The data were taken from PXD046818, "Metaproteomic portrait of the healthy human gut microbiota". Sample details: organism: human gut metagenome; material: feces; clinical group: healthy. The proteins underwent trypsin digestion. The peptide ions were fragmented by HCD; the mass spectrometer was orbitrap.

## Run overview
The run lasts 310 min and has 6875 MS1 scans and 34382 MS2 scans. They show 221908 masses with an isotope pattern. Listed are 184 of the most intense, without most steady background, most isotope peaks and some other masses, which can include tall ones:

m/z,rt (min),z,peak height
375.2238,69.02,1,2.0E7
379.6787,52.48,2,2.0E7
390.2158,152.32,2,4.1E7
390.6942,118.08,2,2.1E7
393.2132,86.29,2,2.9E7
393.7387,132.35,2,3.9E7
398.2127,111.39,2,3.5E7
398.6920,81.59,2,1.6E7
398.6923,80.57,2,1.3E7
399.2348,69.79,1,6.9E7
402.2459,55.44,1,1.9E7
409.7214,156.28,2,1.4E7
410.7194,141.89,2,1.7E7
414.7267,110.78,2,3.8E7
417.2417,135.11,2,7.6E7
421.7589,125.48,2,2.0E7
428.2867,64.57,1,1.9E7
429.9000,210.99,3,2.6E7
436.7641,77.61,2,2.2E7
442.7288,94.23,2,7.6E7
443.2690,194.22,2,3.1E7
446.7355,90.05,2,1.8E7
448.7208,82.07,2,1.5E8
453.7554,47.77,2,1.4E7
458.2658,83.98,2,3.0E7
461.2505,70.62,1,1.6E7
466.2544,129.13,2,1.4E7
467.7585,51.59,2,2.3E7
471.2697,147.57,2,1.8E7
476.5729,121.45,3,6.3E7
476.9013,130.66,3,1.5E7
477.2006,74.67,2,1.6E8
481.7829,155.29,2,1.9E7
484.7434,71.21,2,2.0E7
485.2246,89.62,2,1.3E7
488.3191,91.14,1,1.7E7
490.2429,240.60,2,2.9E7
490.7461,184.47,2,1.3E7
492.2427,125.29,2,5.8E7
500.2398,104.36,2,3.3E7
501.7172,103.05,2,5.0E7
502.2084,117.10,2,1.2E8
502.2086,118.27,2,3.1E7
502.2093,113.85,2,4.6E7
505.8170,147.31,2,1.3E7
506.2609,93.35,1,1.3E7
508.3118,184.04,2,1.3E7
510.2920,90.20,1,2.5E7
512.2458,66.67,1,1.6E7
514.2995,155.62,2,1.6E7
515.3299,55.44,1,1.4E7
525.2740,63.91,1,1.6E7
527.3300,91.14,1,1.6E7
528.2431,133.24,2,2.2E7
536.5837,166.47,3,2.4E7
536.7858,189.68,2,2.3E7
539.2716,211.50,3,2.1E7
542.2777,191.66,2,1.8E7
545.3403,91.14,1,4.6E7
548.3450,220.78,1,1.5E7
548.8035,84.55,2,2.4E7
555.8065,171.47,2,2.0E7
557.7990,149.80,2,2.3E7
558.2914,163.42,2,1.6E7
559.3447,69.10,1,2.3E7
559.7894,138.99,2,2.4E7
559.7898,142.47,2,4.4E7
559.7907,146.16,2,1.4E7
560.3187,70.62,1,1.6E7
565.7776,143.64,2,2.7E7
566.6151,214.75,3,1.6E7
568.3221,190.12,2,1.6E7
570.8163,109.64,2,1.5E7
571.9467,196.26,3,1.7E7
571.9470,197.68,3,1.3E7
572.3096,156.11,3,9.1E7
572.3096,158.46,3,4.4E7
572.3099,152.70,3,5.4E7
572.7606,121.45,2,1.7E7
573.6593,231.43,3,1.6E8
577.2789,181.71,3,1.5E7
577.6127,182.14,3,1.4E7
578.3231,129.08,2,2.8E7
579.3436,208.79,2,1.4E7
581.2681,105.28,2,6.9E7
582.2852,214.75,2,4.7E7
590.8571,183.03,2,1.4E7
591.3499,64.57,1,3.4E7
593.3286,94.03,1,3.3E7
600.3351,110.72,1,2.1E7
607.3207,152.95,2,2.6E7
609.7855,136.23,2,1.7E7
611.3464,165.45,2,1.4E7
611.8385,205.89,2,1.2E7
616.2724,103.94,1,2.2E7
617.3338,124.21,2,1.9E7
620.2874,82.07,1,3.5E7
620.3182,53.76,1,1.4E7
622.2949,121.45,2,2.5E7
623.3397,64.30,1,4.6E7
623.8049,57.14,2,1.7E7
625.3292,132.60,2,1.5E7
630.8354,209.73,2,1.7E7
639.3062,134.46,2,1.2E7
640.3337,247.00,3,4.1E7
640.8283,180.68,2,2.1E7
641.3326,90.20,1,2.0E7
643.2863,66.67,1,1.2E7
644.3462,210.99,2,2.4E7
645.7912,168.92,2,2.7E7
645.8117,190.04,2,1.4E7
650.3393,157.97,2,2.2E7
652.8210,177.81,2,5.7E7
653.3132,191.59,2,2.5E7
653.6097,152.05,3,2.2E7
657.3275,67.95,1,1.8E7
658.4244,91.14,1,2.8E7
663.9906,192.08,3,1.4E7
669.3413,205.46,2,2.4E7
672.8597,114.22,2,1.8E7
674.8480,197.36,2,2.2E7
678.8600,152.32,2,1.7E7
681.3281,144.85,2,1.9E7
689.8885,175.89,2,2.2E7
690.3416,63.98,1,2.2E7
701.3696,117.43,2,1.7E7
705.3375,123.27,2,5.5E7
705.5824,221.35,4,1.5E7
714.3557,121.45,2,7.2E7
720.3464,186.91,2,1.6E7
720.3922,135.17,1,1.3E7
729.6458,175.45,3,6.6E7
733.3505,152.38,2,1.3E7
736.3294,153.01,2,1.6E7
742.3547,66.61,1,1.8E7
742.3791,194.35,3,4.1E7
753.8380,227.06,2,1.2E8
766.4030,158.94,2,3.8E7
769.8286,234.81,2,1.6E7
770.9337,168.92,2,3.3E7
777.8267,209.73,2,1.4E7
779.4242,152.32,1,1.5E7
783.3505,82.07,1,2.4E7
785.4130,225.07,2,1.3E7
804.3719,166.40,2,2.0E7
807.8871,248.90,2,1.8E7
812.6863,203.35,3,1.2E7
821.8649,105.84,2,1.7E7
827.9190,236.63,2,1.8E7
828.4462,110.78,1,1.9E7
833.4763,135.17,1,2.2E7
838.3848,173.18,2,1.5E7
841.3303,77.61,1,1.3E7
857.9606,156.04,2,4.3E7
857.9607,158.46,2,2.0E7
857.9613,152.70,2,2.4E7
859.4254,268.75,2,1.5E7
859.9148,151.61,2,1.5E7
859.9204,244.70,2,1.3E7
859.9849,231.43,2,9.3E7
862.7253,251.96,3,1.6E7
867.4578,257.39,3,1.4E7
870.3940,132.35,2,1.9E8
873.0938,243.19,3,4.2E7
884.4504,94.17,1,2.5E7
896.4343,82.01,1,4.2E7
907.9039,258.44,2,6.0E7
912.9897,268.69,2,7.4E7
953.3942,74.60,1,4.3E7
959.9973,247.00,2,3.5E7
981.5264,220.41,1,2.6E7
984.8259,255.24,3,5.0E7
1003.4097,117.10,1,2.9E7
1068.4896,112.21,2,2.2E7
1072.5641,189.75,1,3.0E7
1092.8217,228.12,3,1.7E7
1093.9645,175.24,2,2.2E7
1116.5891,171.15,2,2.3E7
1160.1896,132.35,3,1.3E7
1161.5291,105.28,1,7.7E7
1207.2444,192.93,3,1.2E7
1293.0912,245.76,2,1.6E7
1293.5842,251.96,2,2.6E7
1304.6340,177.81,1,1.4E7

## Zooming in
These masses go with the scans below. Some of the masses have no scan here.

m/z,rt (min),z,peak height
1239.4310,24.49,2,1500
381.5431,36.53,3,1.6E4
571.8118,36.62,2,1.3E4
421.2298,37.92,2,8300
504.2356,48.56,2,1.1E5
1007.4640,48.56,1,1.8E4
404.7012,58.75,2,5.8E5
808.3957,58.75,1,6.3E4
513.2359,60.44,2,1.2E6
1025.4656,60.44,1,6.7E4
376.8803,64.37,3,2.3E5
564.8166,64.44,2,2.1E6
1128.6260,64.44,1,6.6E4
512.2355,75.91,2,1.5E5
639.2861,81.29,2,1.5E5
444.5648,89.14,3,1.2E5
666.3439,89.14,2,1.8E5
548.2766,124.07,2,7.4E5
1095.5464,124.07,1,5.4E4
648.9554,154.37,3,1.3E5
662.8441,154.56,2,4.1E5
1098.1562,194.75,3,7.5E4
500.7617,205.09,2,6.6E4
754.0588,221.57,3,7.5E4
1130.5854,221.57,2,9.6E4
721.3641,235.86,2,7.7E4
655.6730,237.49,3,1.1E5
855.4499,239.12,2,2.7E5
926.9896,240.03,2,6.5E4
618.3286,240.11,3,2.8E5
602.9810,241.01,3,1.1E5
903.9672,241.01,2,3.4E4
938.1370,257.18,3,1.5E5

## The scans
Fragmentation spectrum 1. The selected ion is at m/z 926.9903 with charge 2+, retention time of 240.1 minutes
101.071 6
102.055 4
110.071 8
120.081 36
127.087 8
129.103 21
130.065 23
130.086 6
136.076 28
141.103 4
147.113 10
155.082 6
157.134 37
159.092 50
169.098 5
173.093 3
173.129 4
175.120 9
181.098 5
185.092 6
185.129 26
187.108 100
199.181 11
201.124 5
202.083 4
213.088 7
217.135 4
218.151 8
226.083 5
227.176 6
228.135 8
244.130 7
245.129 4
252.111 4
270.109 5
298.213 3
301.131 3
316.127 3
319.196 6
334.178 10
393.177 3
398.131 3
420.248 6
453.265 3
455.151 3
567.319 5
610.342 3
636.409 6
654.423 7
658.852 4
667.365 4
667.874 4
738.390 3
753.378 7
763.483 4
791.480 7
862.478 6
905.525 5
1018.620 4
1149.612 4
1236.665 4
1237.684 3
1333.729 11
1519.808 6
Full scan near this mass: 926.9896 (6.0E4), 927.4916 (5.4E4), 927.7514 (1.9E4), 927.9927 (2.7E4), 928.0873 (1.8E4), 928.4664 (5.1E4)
Peptide call: AILDKLHNLNSNWFPA - 0.99
Labelled peaks: {"imm H": 110.071, "imm F": 120.081, "a2": 157.134, "imm W": 159.092, "y2-H2O": 169.098, "b2": 185.129, "y2": 187.108, "int. IL-CO": 199.181, "int. NS": 202.083, "int. FP-CO": 217.135, "int. IL": 227.176, "int. NL": 228.135, "int. DK": 244.130, "int. FP": 245.129, "int. HN": 252.111, "b3": 298.213, "int. NW": 301.131, "int. NSN": 316.127, "y3": 334.178, "b8(2+)": 453.265, "b11(2+)": 610.342, "b6-H2O": 636.409, "b6": 654.423, "b12-NH3(2+)": 658.852, "b12(2+)": 667.365, "a7": 763.483, "b7": 791.480, "b8": 905.525, "b12": 1333.729, "b13": 1519.808}

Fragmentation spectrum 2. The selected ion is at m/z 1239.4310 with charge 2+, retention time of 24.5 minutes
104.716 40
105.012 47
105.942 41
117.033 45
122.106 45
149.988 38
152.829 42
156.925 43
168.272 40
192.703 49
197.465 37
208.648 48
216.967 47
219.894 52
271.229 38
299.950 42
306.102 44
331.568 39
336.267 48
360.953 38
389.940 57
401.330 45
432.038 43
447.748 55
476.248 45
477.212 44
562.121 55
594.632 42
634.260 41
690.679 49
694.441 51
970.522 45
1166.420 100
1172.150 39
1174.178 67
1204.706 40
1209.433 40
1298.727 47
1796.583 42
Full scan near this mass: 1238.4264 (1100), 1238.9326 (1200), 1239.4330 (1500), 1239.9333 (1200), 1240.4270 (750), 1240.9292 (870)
Peptide call: unidentified

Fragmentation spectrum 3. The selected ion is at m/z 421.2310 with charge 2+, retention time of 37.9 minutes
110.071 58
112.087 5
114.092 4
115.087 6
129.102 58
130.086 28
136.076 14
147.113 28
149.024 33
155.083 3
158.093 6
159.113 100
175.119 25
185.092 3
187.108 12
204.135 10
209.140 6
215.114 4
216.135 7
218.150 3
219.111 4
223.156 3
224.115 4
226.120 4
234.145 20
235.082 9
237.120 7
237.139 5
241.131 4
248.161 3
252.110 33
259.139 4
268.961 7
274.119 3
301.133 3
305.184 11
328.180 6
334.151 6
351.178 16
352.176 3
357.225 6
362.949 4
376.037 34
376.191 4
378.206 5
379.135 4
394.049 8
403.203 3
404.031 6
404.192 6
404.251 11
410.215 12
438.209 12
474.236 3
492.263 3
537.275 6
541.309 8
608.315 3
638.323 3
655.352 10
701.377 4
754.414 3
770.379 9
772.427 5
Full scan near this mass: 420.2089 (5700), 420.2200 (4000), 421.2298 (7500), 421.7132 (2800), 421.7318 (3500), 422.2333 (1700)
Peptide call: SVNHVASK - 0.99
Labelled peaks: {"imm H": 110.071, "y1-H2O": 129.102, "y1-NH3": 130.086, "y1": 147.113, "a2": 159.113, "b2": 187.108, "y2-H2O": 216.135, "int. NH-CO": 224.115, "y2": 234.145, "int. NH": 252.110, "y3": 305.184, "y6(2+)": 328.180, "int. VNH": 351.178, "y4": 404.251, "a4": 410.215, "b4": 438.209, "b5": 537.275, "y5": 541.309, "b6": 608.315, "y6-NH3": 638.323, "y6": 655.352, "y7": 754.414}

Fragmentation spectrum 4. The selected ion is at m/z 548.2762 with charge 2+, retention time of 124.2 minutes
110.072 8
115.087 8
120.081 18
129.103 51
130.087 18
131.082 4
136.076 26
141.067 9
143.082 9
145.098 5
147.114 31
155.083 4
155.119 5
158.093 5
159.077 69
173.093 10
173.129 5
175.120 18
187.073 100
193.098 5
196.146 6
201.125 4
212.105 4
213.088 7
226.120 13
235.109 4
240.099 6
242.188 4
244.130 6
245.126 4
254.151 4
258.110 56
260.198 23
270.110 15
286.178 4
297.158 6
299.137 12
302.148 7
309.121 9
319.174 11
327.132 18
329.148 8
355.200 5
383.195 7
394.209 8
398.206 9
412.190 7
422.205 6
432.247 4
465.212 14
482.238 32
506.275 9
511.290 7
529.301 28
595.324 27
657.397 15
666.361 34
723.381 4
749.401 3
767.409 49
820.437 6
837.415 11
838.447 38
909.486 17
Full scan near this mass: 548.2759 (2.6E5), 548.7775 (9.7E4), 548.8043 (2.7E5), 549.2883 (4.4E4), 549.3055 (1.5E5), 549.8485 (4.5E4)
Peptide call: DAAATAVYGTR - 0.99
Labelled peaks: {"int. AA-CO": 115.087, "imm Y": 136.076, "int. AA": 143.082, "int. AT-CO": 145.098, "int. AT-H2O": 155.083, "y1-NH3": 158.093, "a2": 159.077, "int. AT": 173.093, "y1": 175.120, "b2": 187.073, "int. AAT-H2O": 226.120, "b3-H2O": 240.099, "int. AAT": 244.130, "b3": 258.110, "b4": 329.148, "y5": 595.324, "y6": 666.361, "y7-H2O": 749.401, "y7": 767.409, "y8-H2O": 820.437, "y8": 838.447, "y9": 909.486}

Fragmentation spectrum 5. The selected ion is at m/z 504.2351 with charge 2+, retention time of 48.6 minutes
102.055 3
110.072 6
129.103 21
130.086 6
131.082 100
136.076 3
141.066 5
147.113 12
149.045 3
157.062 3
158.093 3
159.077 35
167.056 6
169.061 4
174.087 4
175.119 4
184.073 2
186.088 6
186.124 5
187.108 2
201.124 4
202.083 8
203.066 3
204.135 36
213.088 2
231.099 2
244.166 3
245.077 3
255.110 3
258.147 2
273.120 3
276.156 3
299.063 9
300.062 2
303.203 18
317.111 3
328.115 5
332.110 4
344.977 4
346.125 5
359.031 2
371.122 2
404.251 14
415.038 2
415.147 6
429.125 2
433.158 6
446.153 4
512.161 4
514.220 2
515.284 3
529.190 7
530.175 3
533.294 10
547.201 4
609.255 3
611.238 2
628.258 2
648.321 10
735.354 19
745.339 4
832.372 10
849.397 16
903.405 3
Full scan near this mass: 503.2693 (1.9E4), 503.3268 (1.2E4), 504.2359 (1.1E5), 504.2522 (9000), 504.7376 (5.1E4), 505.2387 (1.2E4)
Peptide call: SANSDETVGK - 0.99
Labelled peaks: {"imm E": 102.055, "y1-H2O": 129.103, "y1-NH3": 130.086, "a2": 131.082, "b2-H2O": 141.066, "y1": 147.113, "int. AN-CO": 158.093, "b2": 159.077, "int. NS-CO": 174.087, "int. NS-H2O": 184.073, "int. AN": 186.088, "y2-H2O": 186.124, "y2-NH3": 187.108, "int. TV": 201.124, "int. NS": 202.083, "int. SD": 203.066, "y2": 204.135, "int. ET-H2O": 213.088, "int. ET": 231.099, "int. DE": 245.077, "b3-H2O": 255.110, "y5-H2O(2+)": 258.147, "b3": 273.120, "y3": 303.203, "int. NSD": 317.111, "int. DET-H2O": 328.115, "int. SDE": 332.110, "int. DET": 346.125, "y4": 404.251, "int. SDET": 433.158, "int. NSDE": 446.153, "y5-H2O": 515.284, "y5": 533.294, "y6": 648.321, "y7": 735.354, "y8-NH3": 832.372, "y8": 849.397, "y9-NH3": 903.405}

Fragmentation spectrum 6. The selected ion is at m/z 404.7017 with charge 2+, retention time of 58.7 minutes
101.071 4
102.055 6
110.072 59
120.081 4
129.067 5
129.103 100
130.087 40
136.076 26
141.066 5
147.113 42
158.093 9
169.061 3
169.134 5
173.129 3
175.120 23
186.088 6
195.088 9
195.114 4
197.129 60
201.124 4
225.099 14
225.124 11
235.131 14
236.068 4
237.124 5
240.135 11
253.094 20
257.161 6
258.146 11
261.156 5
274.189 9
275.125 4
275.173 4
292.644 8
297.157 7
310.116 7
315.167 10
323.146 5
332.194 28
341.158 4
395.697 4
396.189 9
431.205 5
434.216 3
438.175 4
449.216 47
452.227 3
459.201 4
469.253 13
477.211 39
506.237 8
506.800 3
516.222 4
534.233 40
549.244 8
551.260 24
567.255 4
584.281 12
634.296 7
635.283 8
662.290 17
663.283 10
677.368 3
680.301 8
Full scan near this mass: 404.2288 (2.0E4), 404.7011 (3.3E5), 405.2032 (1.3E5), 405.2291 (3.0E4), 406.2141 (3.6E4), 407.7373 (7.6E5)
Peptide call: (-17.03)-QLDHGQK - 0.99
Labelled peaks: {"imm Q": 101.071, "imm H": 110.072, "y1-H2O": 129.103, "y1-NH3": 130.087, "y1": 147.113, "int. GQ-CO": 158.093, "int. GQ": 186.088, "int. HG": 195.088, "a2": 197.129, "int. DH-CO": 225.099, "b2": 225.124, "y4(2+)": 235.131, "int. DH": 253.094, "y2-H2O": 257.161, "y2-NH3": 258.146, "y2": 275.173, "y5(2+)": 292.644, "int. DHG": 310.116, "y3-NH3": 315.167, "int. HGQ": 323.146, "y3": 332.194, "precursor-H2O(2+)": 395.697, "precursor-NH3(2+)": 396.189, "int. DHGQ": 438.175, "a4": 449.216, "y4-NH3": 452.227, "b4-H2O": 459.201, "y4": 469.253, "b4": 477.211, "a5": 506.237, "b5-H2O": 516.222, "b5": 534.233, "y5-NH3": 567.255, "y5": 584.281, "a6": 634.296, "b6": 662.290}

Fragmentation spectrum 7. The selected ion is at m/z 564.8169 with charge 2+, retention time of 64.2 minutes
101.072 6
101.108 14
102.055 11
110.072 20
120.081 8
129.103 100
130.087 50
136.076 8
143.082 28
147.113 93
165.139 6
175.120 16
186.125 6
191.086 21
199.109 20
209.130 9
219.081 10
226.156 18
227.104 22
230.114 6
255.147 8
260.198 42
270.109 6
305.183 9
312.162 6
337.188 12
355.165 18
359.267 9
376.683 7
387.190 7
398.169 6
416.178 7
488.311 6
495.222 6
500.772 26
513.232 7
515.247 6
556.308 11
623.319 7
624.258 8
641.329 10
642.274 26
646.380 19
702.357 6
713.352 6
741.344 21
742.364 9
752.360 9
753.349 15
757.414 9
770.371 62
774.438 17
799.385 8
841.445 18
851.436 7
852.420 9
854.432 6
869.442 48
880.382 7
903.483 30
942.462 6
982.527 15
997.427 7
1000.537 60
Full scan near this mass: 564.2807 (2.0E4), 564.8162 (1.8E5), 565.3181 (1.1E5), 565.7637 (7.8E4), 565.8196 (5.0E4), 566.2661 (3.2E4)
Peptide call: KPEQGTEVLK - 0.99
Labelled peaks: {"imm Q": 101.072, "a1": 101.108, "imm E": 102.055, "y1-H2O": 129.103, "y1-NH3": 130.087, "y1": 147.113, "int. PE-CO": 199.109, "b2-NH3": 209.130, "b2": 226.156, "int. PE": 227.104, "y2": 260.198, "b6-H2O(2+)": 312.162, "b3-H2O": 337.188, "int. PEQ": 355.165, "y3": 359.267, "b7-H2O(2+)": 376.683, "int. GTEV": 387.190, "int. EQGT": 416.178, "y4": 488.311, "y9(2+)": 500.772, "int. PEQGT": 513.232, "precursor-NH3(2+)": 556.308, "b6-H2O": 623.319, "b6": 641.329, "int. PEQGTE": 642.274, "y6": 646.380, "b7-H2O": 752.360, "b7-NH3": 753.349, "y7-NH3": 757.414, "b7": 770.371, "y7": 774.438, "a8": 841.445, "b8-H2O": 851.436, "b8-NH3": 852.420, "b8": 869.442, "y8": 903.483, "b9": 982.527, "y9": 1000.537}

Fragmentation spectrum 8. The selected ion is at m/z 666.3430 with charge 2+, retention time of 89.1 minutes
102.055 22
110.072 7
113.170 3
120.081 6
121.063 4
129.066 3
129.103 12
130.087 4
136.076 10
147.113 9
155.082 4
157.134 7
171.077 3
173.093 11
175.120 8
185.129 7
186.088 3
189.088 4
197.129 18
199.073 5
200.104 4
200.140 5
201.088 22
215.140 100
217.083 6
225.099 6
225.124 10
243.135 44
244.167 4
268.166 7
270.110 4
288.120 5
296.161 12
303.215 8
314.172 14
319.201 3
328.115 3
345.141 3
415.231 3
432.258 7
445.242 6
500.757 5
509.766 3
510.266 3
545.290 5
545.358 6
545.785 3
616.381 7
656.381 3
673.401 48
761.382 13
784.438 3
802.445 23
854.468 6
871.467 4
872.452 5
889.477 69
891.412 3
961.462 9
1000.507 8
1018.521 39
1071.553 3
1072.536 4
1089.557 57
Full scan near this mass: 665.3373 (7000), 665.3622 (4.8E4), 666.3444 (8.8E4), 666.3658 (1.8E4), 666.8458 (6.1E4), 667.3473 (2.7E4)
Peptide call: ELAESEGAIERK - 0.99
Labelled peaks: {"a1": 102.055, "int. GA": 129.066, "y1-H2O": 129.103, "y1-NH3": 130.087, "y1": 147.113, "int. LA-CO": 157.134, "int. AE-CO": 173.093, "int. LA": 185.129, "int. ES-CO": 189.088, "int. ES-H2O": 199.073, "int. AE": 201.088, "a2": 215.140, "int. ES": 217.083, "b2-H2O": 225.124, "b2": 243.135, "int. AES-H2O": 270.110, "int. AES": 288.120, "b3-H2O": 296.161, "y2": 303.215, "b3": 314.172, "int. SEGA": 345.141, "y3-NH3": 415.231, "y3": 432.258, "y8(2+)": 445.242, "y9-H2O(2+)": 500.757, "y9(2+)": 509.766, "y9(2+)+i": 510.266, "y5": 616.381, "y6-NH3": 656.381, "y6": 673.401, "y7-H2O": 784.438, "y7": 802.445, "y8-H2O": 871.467, "y8-NH3": 872.452, "y8": 889.477, "y9-H2O": 1000.507, "y9": 1018.521, "y10-H2O": 1071.553, "y10-NH3": 1072.536, "y10": 1089.557}

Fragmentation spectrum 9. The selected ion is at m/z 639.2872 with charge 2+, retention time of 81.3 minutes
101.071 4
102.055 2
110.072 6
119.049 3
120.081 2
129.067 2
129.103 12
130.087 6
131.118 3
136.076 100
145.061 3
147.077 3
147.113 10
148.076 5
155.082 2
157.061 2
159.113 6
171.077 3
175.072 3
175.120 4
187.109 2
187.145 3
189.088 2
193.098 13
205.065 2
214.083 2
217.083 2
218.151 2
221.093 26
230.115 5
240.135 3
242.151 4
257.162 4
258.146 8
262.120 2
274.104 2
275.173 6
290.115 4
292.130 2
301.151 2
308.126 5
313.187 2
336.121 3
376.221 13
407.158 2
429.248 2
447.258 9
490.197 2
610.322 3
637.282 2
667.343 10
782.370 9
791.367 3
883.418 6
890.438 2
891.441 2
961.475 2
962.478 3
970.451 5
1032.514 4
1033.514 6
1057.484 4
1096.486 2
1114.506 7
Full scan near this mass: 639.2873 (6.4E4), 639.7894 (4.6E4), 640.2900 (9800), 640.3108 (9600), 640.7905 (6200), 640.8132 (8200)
Peptide call: YGSSTDGYATQK - 0.99
Labelled peaks: {"imm Q": 101.071, "y1-H2O": 129.103, "y1-NH3": 130.087, "imm Y": 136.076, "int. GS": 145.061, "int. SS-CO": 147.077, "y1": 147.113, "int. SS-H2O": 157.061, "int. ST-H2O": 171.077, "int. SS": 175.072, "int. ST": 189.088, "a2": 193.098, "int. TD": 217.083, "b2": 221.093, "int. TQ": 230.115, "y2-H2O": 257.162, "y2-NH3": 258.146, "int. TDG": 274.104, "y2": 275.173, "b3-H2O": 290.115, "int. GYA": 292.130, "int. ATQ": 301.151, "b3": 308.126, "int. DGY": 336.121, "y3": 376.221, "int. DGYA": 407.158, "y4-H2O": 429.248, "y4": 447.258, "y5": 610.322, "y6": 667.343, "y7": 782.370, "y8": 883.418, "y9": 970.451, "y10": 1057.484, "y11-H2O": 1096.486, "y11": 1114.506}

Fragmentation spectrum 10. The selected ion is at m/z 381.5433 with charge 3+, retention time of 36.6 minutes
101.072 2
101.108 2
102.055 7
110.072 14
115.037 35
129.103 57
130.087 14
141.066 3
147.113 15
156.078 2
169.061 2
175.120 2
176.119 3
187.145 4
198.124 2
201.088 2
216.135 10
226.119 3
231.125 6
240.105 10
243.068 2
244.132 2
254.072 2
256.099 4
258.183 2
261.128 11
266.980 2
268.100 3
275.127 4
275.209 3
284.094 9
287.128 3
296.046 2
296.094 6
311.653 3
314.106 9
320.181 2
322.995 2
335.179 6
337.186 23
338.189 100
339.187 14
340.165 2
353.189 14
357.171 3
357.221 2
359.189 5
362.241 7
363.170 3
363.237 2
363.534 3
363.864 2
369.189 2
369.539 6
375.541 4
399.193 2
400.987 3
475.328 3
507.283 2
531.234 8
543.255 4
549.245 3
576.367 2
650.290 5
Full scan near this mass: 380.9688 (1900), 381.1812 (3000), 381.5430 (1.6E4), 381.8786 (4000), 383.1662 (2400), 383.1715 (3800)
Peptide call: EGDKHTLSKK - 0.99
Labelled peaks: {"imm K": 101.108, "a1": 102.055, "imm H": 110.072, "y1-H2O": 129.103, "y1-NH3": 130.087, "y1": 147.113, "b2-H2O": 169.061, "y2-NH3": 258.183, "b5-H2O(2+)": 275.127, "y2": 275.209, "y6(2+)": 357.221, "y3": 362.241, "precursor-H2O(3+)": 375.541, "y4": 475.328, "b5-H2O": 549.245, "b6-H2O": 650.290}

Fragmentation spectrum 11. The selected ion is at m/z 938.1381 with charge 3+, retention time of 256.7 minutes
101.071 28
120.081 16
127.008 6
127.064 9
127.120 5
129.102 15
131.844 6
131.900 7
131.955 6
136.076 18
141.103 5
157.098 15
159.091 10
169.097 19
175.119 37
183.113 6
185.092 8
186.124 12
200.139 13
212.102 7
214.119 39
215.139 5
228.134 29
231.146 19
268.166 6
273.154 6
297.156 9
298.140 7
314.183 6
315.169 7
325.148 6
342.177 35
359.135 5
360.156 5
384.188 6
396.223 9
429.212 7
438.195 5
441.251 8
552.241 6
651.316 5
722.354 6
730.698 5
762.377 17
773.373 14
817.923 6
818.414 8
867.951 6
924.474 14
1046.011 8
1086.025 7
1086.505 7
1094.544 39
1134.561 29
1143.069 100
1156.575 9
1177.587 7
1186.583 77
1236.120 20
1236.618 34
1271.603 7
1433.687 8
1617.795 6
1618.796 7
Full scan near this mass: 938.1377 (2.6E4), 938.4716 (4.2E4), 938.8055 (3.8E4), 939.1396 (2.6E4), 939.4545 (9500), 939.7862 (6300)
Peptide call: GGVQVSPPNENVAIYNPFRPWWER - 0.90
Labelled peaks: {"imm Q": 101.071, "imm F": 120.081, "int. GV-CO": 129.102, "imm Y": 136.076, "int. GV": 157.098, "imm W": 159.091, "y1": 175.119, "int. SP": 185.092, "a3": 186.124, "int. VQ-CO": 200.139, "int. PN": 212.102, "b3": 214.119, "int. VQ": 228.134, "int. QVS-H2O": 297.156, "a4": 314.183, "int. QVS": 315.169, "b4-NH3": 325.148, "b4": 342.177, "b5": 441.251, "int. PPNEN": 552.241, "y5": 773.373, "y12(2+)": 817.923, "b9-H2O": 818.414, "y14(2+)": 924.474, "y16(2+)": 1046.011, "y17-NH3(2+)": 1086.025, "y17(2+)": 1094.544, "y18-NH3(2+)": 1134.561, "y18(2+)": 1143.069, "y8-NH3": 1156.575, "y19-H2O(2+)": 1177.587, "y19(2+)": 1186.583, "y20(2+)": 1236.120, "y20(2+)+i": 1236.618, "y10-NH3": 1433.687, "y12-NH3": 1617.795, "y12-NH3+i": 1618.796}

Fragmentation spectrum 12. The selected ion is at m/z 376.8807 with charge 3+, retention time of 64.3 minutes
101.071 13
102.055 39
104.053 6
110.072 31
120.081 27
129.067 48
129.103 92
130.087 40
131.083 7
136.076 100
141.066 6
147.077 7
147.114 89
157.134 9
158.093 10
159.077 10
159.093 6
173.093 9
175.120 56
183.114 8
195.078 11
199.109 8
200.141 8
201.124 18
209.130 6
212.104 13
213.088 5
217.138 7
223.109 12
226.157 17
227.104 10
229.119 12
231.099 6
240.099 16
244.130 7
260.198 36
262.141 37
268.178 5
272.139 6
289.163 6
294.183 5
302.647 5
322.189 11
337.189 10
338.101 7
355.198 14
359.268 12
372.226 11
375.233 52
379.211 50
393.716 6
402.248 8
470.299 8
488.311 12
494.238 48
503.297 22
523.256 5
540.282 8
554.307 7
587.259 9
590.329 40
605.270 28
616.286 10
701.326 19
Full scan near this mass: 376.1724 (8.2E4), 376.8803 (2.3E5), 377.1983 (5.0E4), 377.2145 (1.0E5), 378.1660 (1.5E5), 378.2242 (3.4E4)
The same neutral mass as scan 7, in a different charge state and at about the same time. Recurring here: scan 7's b2, y1, y2, y3 and y4.
Peptide call: KPEQGTEVLK - 0.99
Labelled peaks: {"imm Q": 101.071, "imm E": 102.055, "y1-H2O": 129.103, "y1-NH3": 130.087, "y1": 147.114, "b2-NH3": 209.130, "b2": 226.157, "y2": 260.198, "b3-H2O": 337.189, "b3": 355.198, "y3": 359.268, "y7-NH3(2+)": 379.211, "y4-H2O": 470.299, "y4": 488.311, "b5-NH3": 523.256, "b5": 540.282}

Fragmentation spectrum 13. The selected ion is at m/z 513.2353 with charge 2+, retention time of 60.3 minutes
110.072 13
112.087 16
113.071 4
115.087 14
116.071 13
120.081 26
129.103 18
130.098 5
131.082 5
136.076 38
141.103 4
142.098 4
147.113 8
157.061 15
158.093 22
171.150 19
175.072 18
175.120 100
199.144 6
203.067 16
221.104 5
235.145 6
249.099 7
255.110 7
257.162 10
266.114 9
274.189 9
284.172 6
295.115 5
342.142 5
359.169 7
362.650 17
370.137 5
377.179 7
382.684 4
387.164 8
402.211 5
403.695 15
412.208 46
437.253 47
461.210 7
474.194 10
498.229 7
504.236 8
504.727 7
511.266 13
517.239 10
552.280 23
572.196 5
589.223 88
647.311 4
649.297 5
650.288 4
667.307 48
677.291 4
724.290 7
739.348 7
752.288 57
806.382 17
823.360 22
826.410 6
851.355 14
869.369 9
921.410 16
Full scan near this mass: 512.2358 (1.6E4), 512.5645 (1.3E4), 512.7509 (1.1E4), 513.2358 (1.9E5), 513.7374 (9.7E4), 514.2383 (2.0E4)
Peptide call: SDRDDYVR - 0.99
Labelled peaks: {"imm R-NH3": 112.087, "imm Y": 136.076, "y1-NH3": 158.093, "a2": 175.072, "y1": 175.120, "b2": 203.067, "y2-NH3": 257.162, "y2": 274.189, "b5(2+)": 295.115, "b3-NH3": 342.142, "b3": 359.169, "int. DRD": 387.164, "y6-NH3(2+)": 403.695, "y6(2+)": 412.208, "y3": 437.253, "y7-NH3(2+)": 461.210, "b4": 474.194, "precursor-H2O(2+)": 504.236, "precursor-NH3(2+)": 504.727, "y4": 552.280, "b5-NH3": 572.196, "b5": 589.223, "y5-H2O": 649.297, "y5": 667.307, "a6": 724.290, "b6": 752.288, "y6-NH3": 806.382, "a7": 823.360, "b7": 851.355, "y7-NH3": 921.410}

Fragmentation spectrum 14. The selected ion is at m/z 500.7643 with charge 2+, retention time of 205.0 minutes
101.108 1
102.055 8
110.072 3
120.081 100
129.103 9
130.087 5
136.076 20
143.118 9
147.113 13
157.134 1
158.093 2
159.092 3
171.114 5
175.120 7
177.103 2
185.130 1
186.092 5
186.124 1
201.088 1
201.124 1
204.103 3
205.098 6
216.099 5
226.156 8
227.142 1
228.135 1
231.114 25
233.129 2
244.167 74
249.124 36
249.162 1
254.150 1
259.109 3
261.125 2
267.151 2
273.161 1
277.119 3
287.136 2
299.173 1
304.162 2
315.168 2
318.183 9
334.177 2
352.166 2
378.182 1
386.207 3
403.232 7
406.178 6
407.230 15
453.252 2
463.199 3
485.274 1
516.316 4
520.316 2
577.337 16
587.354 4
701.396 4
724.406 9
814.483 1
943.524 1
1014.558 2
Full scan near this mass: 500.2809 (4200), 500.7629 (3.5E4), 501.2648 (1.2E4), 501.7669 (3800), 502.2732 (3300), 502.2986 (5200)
Peptide call: EFFGLYPK - 0.99
Labelled peaks: {"imm K": 101.108, "a1": 102.055, "imm F": 120.081, "y1-H2O": 129.103, "y1-NH3": 130.087, "imm Y": 136.076, "int. GL-CO": 143.118, "y1": 147.113, "int. GL": 171.114, "int. FG-CO": 177.103, "int. FG": 205.098, "y2-H2O": 226.156, "y2-NH3": 227.142, "int. YP-CO": 233.129, "y2": 244.167, "a2": 249.124, "b2-H2O": 259.109, "int. YP": 261.125, "b2": 277.119, "int. FGL": 318.183, "int. GLY": 334.177, "int. FFG": 352.166, "b3-H2O": 406.178, "y3": 407.230, "b4-H2O": 463.199, "y4": 520.316, "y5": 577.337, "y6": 724.406}

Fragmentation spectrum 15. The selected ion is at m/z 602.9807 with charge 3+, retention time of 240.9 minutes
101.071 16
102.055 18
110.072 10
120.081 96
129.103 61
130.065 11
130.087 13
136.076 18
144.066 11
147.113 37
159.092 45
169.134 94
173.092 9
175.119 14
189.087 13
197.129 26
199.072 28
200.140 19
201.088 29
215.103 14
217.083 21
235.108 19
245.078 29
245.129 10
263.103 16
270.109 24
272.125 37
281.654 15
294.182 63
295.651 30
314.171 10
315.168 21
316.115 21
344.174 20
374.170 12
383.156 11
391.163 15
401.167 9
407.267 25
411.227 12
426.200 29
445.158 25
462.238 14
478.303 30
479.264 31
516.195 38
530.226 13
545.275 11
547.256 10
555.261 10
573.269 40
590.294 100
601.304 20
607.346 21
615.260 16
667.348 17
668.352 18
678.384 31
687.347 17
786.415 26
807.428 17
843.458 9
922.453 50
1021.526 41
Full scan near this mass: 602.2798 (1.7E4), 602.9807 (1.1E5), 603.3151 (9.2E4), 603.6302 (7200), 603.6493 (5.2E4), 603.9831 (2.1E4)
Peptide call: AKDFQPVVDEAEALFK - 0.99
Labelled peaks: {"imm Q": 101.071, "imm E": 102.055, "imm F": 120.081, "y1-H2O": 129.103, "y1-NH3": 130.087, "y1": 147.113, "int. PV-CO": 169.134, "int. EA-CO": 173.092, "int. PV": 197.129, "b2": 200.140, "int. EA": 201.088, "int. VD": 215.103, "int. DE-CO": 217.083, "int. DF-CO": 235.108, "int. DE": 245.078, "int. DF": 263.103, "int. AEA": 272.125, "y2": 294.182, "b5(2+)": 295.651, "int. VVD": 314.171, "b3": 315.168, "int. DEA": 316.115, "b6(2+)": 344.174, "int. DFQ": 391.163, "int. EAEA": 401.167, "y3": 407.267, "int. PVVD": 411.227, "int. DEAE": 445.158, "b4": 462.238, "y4": 478.303, "b5-NH3": 573.269, "b5": 590.294, "y5": 607.346, "y6": 678.384, "b6": 687.347, "b7": 786.415, "y7": 807.428, "y8": 922.453, "y9": 1021.526}

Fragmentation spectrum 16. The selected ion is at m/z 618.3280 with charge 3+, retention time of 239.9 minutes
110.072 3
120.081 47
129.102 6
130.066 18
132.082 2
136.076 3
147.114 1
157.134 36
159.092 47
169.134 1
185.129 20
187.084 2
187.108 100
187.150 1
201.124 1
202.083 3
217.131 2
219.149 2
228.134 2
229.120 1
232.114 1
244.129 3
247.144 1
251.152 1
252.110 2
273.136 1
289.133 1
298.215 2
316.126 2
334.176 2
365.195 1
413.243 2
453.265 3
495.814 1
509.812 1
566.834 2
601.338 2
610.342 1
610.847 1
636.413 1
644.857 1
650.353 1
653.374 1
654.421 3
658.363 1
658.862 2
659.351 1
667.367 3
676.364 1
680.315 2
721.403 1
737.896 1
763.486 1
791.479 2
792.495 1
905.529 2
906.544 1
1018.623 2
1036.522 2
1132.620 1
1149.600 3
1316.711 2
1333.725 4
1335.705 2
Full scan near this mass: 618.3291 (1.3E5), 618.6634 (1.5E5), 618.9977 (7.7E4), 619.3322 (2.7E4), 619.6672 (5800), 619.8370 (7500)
The same neutral mass as scan 1, at another charge and at about the same time. Shared peaks include scan 1's b7, b8, b8(2+), b11(2+), b12, b12(2+), y2 and y3.
Peptide call: AILDKLHNLNSNWFPA - 0.99
Labelled peaks: {"imm H": 110.072, "imm F": 120.081, "a2": 157.134, "imm W": 159.092, "b2": 185.129, "y2": 187.108, "int. LD-CO": 201.124, "int. NS": 202.083, "int. NL": 228.134, "int. LD": 229.120, "int. DK": 244.129, "int. LH": 251.152, "int. HN": 252.110, "b3": 298.215, "int. NSN": 316.126, "y3": 334.176, "int. LHN": 365.195, "b4": 413.243, "b8(2+)": 453.265, "b9(2+)": 509.812, "b10(2+)": 566.834, "b11-H2O(2+)": 601.338, "b11(2+)": 610.342, "b11(2+)+i": 610.847, "b6-H2O": 636.413, "b6": 654.421, "b12-H2O(2+)": 658.363, "b12-NH3(2+)": 658.862, "b12(2+)": 667.367, "a7": 763.486, "b7": 791.479, "b8": 905.529, "b9": 1018.623, "b12-NH3": 1316.711, "b12": 1333.725}

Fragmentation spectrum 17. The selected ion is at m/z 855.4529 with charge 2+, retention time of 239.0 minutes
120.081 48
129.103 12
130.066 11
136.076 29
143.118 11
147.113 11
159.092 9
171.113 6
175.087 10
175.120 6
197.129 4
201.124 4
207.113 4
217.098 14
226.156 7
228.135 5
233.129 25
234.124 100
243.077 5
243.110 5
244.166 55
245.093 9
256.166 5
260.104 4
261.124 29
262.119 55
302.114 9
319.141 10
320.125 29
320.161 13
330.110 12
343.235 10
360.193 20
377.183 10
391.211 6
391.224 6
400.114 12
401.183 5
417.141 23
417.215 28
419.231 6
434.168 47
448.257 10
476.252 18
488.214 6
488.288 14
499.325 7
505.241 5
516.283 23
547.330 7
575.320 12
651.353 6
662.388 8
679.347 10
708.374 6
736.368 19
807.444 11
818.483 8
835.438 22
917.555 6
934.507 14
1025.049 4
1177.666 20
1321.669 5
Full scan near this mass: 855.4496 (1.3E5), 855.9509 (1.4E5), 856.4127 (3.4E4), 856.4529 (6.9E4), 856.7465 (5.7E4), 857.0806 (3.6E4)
Peptide call: NFGDVPYVGVYGVVPK - 0.99
Labelled peaks: {"imm F": 120.081, "y1-H2O": 129.103, "imm Y": 136.076, "y1": 147.113, "int. VP": 197.129, "y2-H2O": 226.156, "int. PY-CO": 233.129, "a2": 234.124, "y2": 244.166, "b2-NH3": 245.093, "int. VGV": 256.166, "int. PY": 261.124, "b2": 262.119, "b3-NH3": 302.114, "b3": 319.141, "int. FGD": 320.125, "int. YVG": 320.161, "y3": 343.235, "int. VPY": 360.193, "int. GVYG": 377.183, "b4-NH3": 417.141, "int. PYVG": 417.215, "int. YVGV": 419.231, "b4": 434.168, "y5": 499.325, "int. PYVGV": 516.283, "y6": 662.388, "int. PYVGVY": 679.347, "y8": 818.483, "y9": 917.555, "y11": 1177.666}

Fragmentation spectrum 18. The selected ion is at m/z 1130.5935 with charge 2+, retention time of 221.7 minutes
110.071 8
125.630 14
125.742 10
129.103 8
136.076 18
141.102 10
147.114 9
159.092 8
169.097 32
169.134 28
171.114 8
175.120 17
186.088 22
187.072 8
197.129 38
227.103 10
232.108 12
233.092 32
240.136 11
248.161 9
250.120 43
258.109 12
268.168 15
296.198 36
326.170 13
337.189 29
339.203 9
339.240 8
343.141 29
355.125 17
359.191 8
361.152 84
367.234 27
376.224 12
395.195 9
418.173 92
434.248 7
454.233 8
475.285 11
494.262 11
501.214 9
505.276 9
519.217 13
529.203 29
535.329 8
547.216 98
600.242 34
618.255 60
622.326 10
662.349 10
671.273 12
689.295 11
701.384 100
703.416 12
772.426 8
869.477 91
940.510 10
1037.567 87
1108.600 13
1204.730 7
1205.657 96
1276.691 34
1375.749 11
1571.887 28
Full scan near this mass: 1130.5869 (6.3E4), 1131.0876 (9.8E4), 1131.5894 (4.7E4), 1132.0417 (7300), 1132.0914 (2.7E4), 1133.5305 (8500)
Peptide call: (+27.99)-FGQGEAAPVVAPAPAPAPEVQTK - 0.90
Labelled peaks: {"y1-H2O": 129.103, "int. AP-CO": 141.102, "y1": 147.114, "int. AP": 169.097, "int. PV-CO": 169.134, "int. VA": 171.114, "int. GQ": 186.088, "int. GE": 187.072, "int. PV": 197.129, "int. PE": 227.103, "b2": 233.092, "int. AAP": 240.136, "y2": 248.161, "int. GEA": 258.109, "int. APV": 268.168, "int. PVV": 296.198, "int. PEV": 326.170, "int. APAP": 337.189, "int. AAPV": 339.203, "b3-H2O": 343.141, "y3-NH3": 359.191, "b3": 361.152, "int. APVV": 367.234, "y3": 376.224, "int. PAPE": 395.195, "b4": 418.173, "int. PEVQ": 454.233, "y4": 475.285, "int. PAPEV": 494.262, "int. PAPAPA": 505.276, "b5-H2O": 529.203, "int. PVVAPA": 535.329, "b5": 547.216, "b6-H2O": 600.242, "b6": 618.255, "int. PAPEVQ": 622.326, "b7-H2O": 671.273, "b7": 689.295, "y6": 701.384, "y7": 772.426, "y8": 869.477, "y9": 940.510, "y10": 1037.567, "y11": 1108.600, "y12": 1205.657, "y13": 1276.691, "y14": 1375.749, "y16": 1571.887}

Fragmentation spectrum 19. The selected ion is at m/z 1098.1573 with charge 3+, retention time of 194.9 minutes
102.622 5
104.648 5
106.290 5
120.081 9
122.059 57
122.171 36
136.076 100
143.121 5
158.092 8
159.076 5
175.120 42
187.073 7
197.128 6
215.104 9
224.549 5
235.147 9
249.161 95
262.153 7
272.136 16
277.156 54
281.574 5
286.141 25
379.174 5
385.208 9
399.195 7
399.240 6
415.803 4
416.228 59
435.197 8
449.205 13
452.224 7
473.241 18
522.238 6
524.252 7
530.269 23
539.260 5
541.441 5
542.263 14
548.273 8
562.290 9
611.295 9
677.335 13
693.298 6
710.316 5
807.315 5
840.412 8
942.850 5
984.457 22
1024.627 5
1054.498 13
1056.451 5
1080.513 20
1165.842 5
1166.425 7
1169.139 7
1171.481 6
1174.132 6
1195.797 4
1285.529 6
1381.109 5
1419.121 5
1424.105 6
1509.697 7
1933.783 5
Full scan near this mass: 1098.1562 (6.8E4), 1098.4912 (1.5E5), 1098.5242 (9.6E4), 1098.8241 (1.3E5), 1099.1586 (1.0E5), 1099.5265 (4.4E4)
Peptide call: no peptide assigned

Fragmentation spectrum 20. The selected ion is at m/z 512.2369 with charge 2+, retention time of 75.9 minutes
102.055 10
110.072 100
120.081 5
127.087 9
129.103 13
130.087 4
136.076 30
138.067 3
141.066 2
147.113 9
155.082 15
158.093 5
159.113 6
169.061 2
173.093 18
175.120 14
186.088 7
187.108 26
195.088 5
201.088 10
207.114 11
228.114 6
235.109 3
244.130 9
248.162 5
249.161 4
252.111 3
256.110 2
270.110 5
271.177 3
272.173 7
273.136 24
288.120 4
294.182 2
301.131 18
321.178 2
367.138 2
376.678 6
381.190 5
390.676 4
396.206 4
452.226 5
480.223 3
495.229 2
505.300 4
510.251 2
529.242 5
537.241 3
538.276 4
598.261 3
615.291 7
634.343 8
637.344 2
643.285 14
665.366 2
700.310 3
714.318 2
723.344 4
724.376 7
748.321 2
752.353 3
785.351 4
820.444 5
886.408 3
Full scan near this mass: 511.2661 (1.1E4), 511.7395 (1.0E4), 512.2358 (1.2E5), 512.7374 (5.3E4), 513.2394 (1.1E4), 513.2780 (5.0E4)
Peptide call: HYLDNHGPA - 0.99
Labelled peaks: {"imm H": 110.072, "int. GP-CO": 127.087, "imm Y": 136.076, "int. GP": 155.082, "y2": 187.108, "int. HG": 195.088, "y3": 244.130, "int. NH": 252.111, "a2": 273.136, "b2": 301.131, "int. DNH": 367.138, "y4": 381.190, "b6(2+)": 390.676, "b3-H2O": 396.206, "int. LDNH": 480.223, "y5": 495.229, "b4": 529.242, "a5": 615.291, "b5": 643.285, "y7": 723.344, "y8": 886.408}

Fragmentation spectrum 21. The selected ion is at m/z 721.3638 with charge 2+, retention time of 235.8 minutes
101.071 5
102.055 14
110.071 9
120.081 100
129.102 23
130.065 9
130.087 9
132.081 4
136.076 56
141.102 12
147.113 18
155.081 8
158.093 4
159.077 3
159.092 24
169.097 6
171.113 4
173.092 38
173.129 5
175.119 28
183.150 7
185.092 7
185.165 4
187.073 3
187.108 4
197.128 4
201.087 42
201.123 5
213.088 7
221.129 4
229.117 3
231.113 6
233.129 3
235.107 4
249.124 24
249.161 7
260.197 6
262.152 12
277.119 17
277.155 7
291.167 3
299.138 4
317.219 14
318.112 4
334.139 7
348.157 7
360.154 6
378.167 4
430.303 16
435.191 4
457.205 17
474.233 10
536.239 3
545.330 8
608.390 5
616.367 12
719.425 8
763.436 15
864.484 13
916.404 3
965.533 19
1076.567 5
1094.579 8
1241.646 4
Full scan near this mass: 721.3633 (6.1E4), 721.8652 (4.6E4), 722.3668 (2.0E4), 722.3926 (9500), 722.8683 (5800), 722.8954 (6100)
Peptide call: AEFETTFADLGLK - 0.99
Labelled peaks: {"imm E": 102.055, "imm F": 120.081, "y1-H2O": 129.102, "y1-NH3": 130.087, "y1": 147.113, "int. AD-CO": 159.077, "int. LG": 171.113, "a2": 173.092, "int. AD": 187.073, "b2": 201.087, "int. DL-CO": 201.123, "int. TF-CO": 221.129, "int. DL": 229.117, "int. TF-H2O": 231.113, "int. TF": 249.124, "y2": 260.197, "int. EF": 277.119, "y3": 317.219, "int. FAD": 334.139, "b3": 348.157, "int. FET-H2O": 360.154, "int. FET": 378.167, "y4": 430.303, "int. TFAD": 435.191, "y5": 545.330, "y6": 616.367, "y7": 763.436, "y8": 864.484, "y9": 965.533, "y10-H2O": 1076.567, "y10": 1094.579, "y11": 1241.646}

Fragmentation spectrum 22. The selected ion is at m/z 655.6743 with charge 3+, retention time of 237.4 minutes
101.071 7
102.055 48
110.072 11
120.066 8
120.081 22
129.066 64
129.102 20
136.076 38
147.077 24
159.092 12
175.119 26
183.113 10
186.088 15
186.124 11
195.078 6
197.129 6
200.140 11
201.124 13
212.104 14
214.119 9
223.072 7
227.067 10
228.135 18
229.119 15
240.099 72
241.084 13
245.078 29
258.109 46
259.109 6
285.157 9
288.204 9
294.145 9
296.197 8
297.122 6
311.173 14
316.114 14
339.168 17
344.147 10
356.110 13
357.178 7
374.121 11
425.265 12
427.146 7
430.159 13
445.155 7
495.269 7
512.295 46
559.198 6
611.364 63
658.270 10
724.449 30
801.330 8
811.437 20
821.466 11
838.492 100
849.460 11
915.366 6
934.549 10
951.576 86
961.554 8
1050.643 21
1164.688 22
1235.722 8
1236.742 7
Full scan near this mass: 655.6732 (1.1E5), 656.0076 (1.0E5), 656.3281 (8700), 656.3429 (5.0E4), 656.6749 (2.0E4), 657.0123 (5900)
Peptide call: EQVEDEANVLNIVSHLR - 0.99
Labelled peaks: {"imm Q": 101.071, "a1": 102.055, "imm H": 110.072, "y1": 175.119, "int. AN": 186.088, "int. NV-CO": 186.124, "int. QV-CO": 200.140, "int. VE-CO": 201.124, "int. NV": 214.119, "int. ED-H2O": 227.067, "int. QV": 228.135, "int. VE": 229.119, "b2-H2O": 240.099, "b2-NH3": 241.084, "int. ED": 245.078, "b2": 258.109, "int. ANV": 285.157, "y2": 288.204, "int. DEA": 316.114, "b3-H2O": 339.168, "int. VED": 344.147, "int. EDE-H2O": 356.110, "b3": 357.178, "int. EDE": 374.121, "y3": 425.265, "int. DEAN": 430.159, "int. EDEA": 445.155, "y4-NH3": 495.269, "y4": 512.295, "y5": 611.364, "y6": 724.449, "b7": 801.330, "y7-NH3": 821.466, "y7": 838.492, "b8": 915.366, "y8-NH3": 934.549, "y8": 951.576, "y9": 1050.643, "y10": 1164.688, "y11": 1235.722}

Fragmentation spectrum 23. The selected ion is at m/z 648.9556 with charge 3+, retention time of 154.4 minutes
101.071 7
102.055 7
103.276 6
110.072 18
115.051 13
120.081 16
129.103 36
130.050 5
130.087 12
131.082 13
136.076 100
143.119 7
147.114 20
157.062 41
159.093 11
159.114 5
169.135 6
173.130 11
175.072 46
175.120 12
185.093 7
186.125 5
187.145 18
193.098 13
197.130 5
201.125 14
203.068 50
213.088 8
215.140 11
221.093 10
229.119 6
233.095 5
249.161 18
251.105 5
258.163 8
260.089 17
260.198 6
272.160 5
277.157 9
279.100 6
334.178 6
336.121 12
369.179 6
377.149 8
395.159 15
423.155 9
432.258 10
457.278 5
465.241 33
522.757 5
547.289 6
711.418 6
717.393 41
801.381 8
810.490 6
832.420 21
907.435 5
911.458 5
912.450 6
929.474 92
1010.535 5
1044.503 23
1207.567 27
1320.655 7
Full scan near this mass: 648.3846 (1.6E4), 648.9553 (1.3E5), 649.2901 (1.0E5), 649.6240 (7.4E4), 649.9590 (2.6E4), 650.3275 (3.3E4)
Peptide call: SDSDGYIYDPDGIDREK - 0.99
Labelled peaks: {"imm E": 102.055, "y1-H2O": 129.103, "y1-NH3": 130.087, "imm Y": 136.076, "y1": 147.114, "a2": 175.072, "int. DP-CO": 185.093, "int. GY-CO": 193.098, "int. ID-CO": 201.125, "b2": 203.068, "int. DP": 213.088, "int. GY": 221.093, "int. ID": 229.119, "int. YI-CO": 249.161, "int. YD-CO": 251.105, "int. SDG": 260.089, "int. YI": 277.157, "int. YD": 279.100, "int. GYI": 334.178, "int. DGY": 336.121, "int. SDGY": 423.155, "y3": 432.258, "y8(2+)": 465.241, "y9(2+)": 522.757, "y4": 547.289, "y6": 717.393, "y7": 832.420, "y8-H2O": 911.458, "y8-NH3": 912.450, "y8": 929.474, "y9": 1044.503, "y10": 1207.567, "y11": 1320.655}

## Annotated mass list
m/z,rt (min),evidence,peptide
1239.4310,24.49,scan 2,unknown
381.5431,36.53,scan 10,EGDKHTLSKK
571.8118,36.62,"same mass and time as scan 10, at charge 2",EGDKHTLSKK
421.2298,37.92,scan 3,SVNHVASK
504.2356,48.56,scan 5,SANSDETVGK
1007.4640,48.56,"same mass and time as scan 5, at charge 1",SANSDETVGK
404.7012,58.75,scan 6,(-17.03)-QLDHGQK
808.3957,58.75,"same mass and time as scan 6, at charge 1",(-17.03)-QLDHGQK
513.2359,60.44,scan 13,SDRDDYVR
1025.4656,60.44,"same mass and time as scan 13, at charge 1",SDRDDYVR
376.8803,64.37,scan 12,KPEQGTEVLK
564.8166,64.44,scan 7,KPEQGTEVLK
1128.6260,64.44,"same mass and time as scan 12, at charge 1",KPEQGTEVLK
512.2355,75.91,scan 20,HYLDNHGPA
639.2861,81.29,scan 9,YGSSTDGYATQK
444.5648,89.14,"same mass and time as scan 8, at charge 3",ELAESEGAIERK
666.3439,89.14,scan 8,ELAESEGAIERK
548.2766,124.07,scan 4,DAAATAVYGTR
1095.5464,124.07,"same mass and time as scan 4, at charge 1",DAAATAVYGTR
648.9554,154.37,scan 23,SDSDGYIYDPDGIDREK
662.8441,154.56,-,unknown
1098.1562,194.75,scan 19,unknown
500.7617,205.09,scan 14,EFFGLYPK
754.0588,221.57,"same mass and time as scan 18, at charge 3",(+27.99)-FGQGEAAPVVAPAPAPAPEVQTK
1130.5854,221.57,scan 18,(+27.99)-FGQGEAAPVVAPAPAPAPEVQTK
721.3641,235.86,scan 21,AEFETTFADLGLK
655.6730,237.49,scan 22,EQVEDEANVLNIVSHLR
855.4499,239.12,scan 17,NFGDVPYVGVYGVVPK
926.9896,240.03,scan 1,AILDKLHNLNSNWFPA
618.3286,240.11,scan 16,AILDKLHNLNSNWFPA
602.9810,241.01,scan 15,AKDFQPVVDEAEALFK
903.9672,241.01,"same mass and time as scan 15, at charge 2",AKDFQPVVDEAEALFK
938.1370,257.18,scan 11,GGVQVSPPNENVAIYNPFRPWWER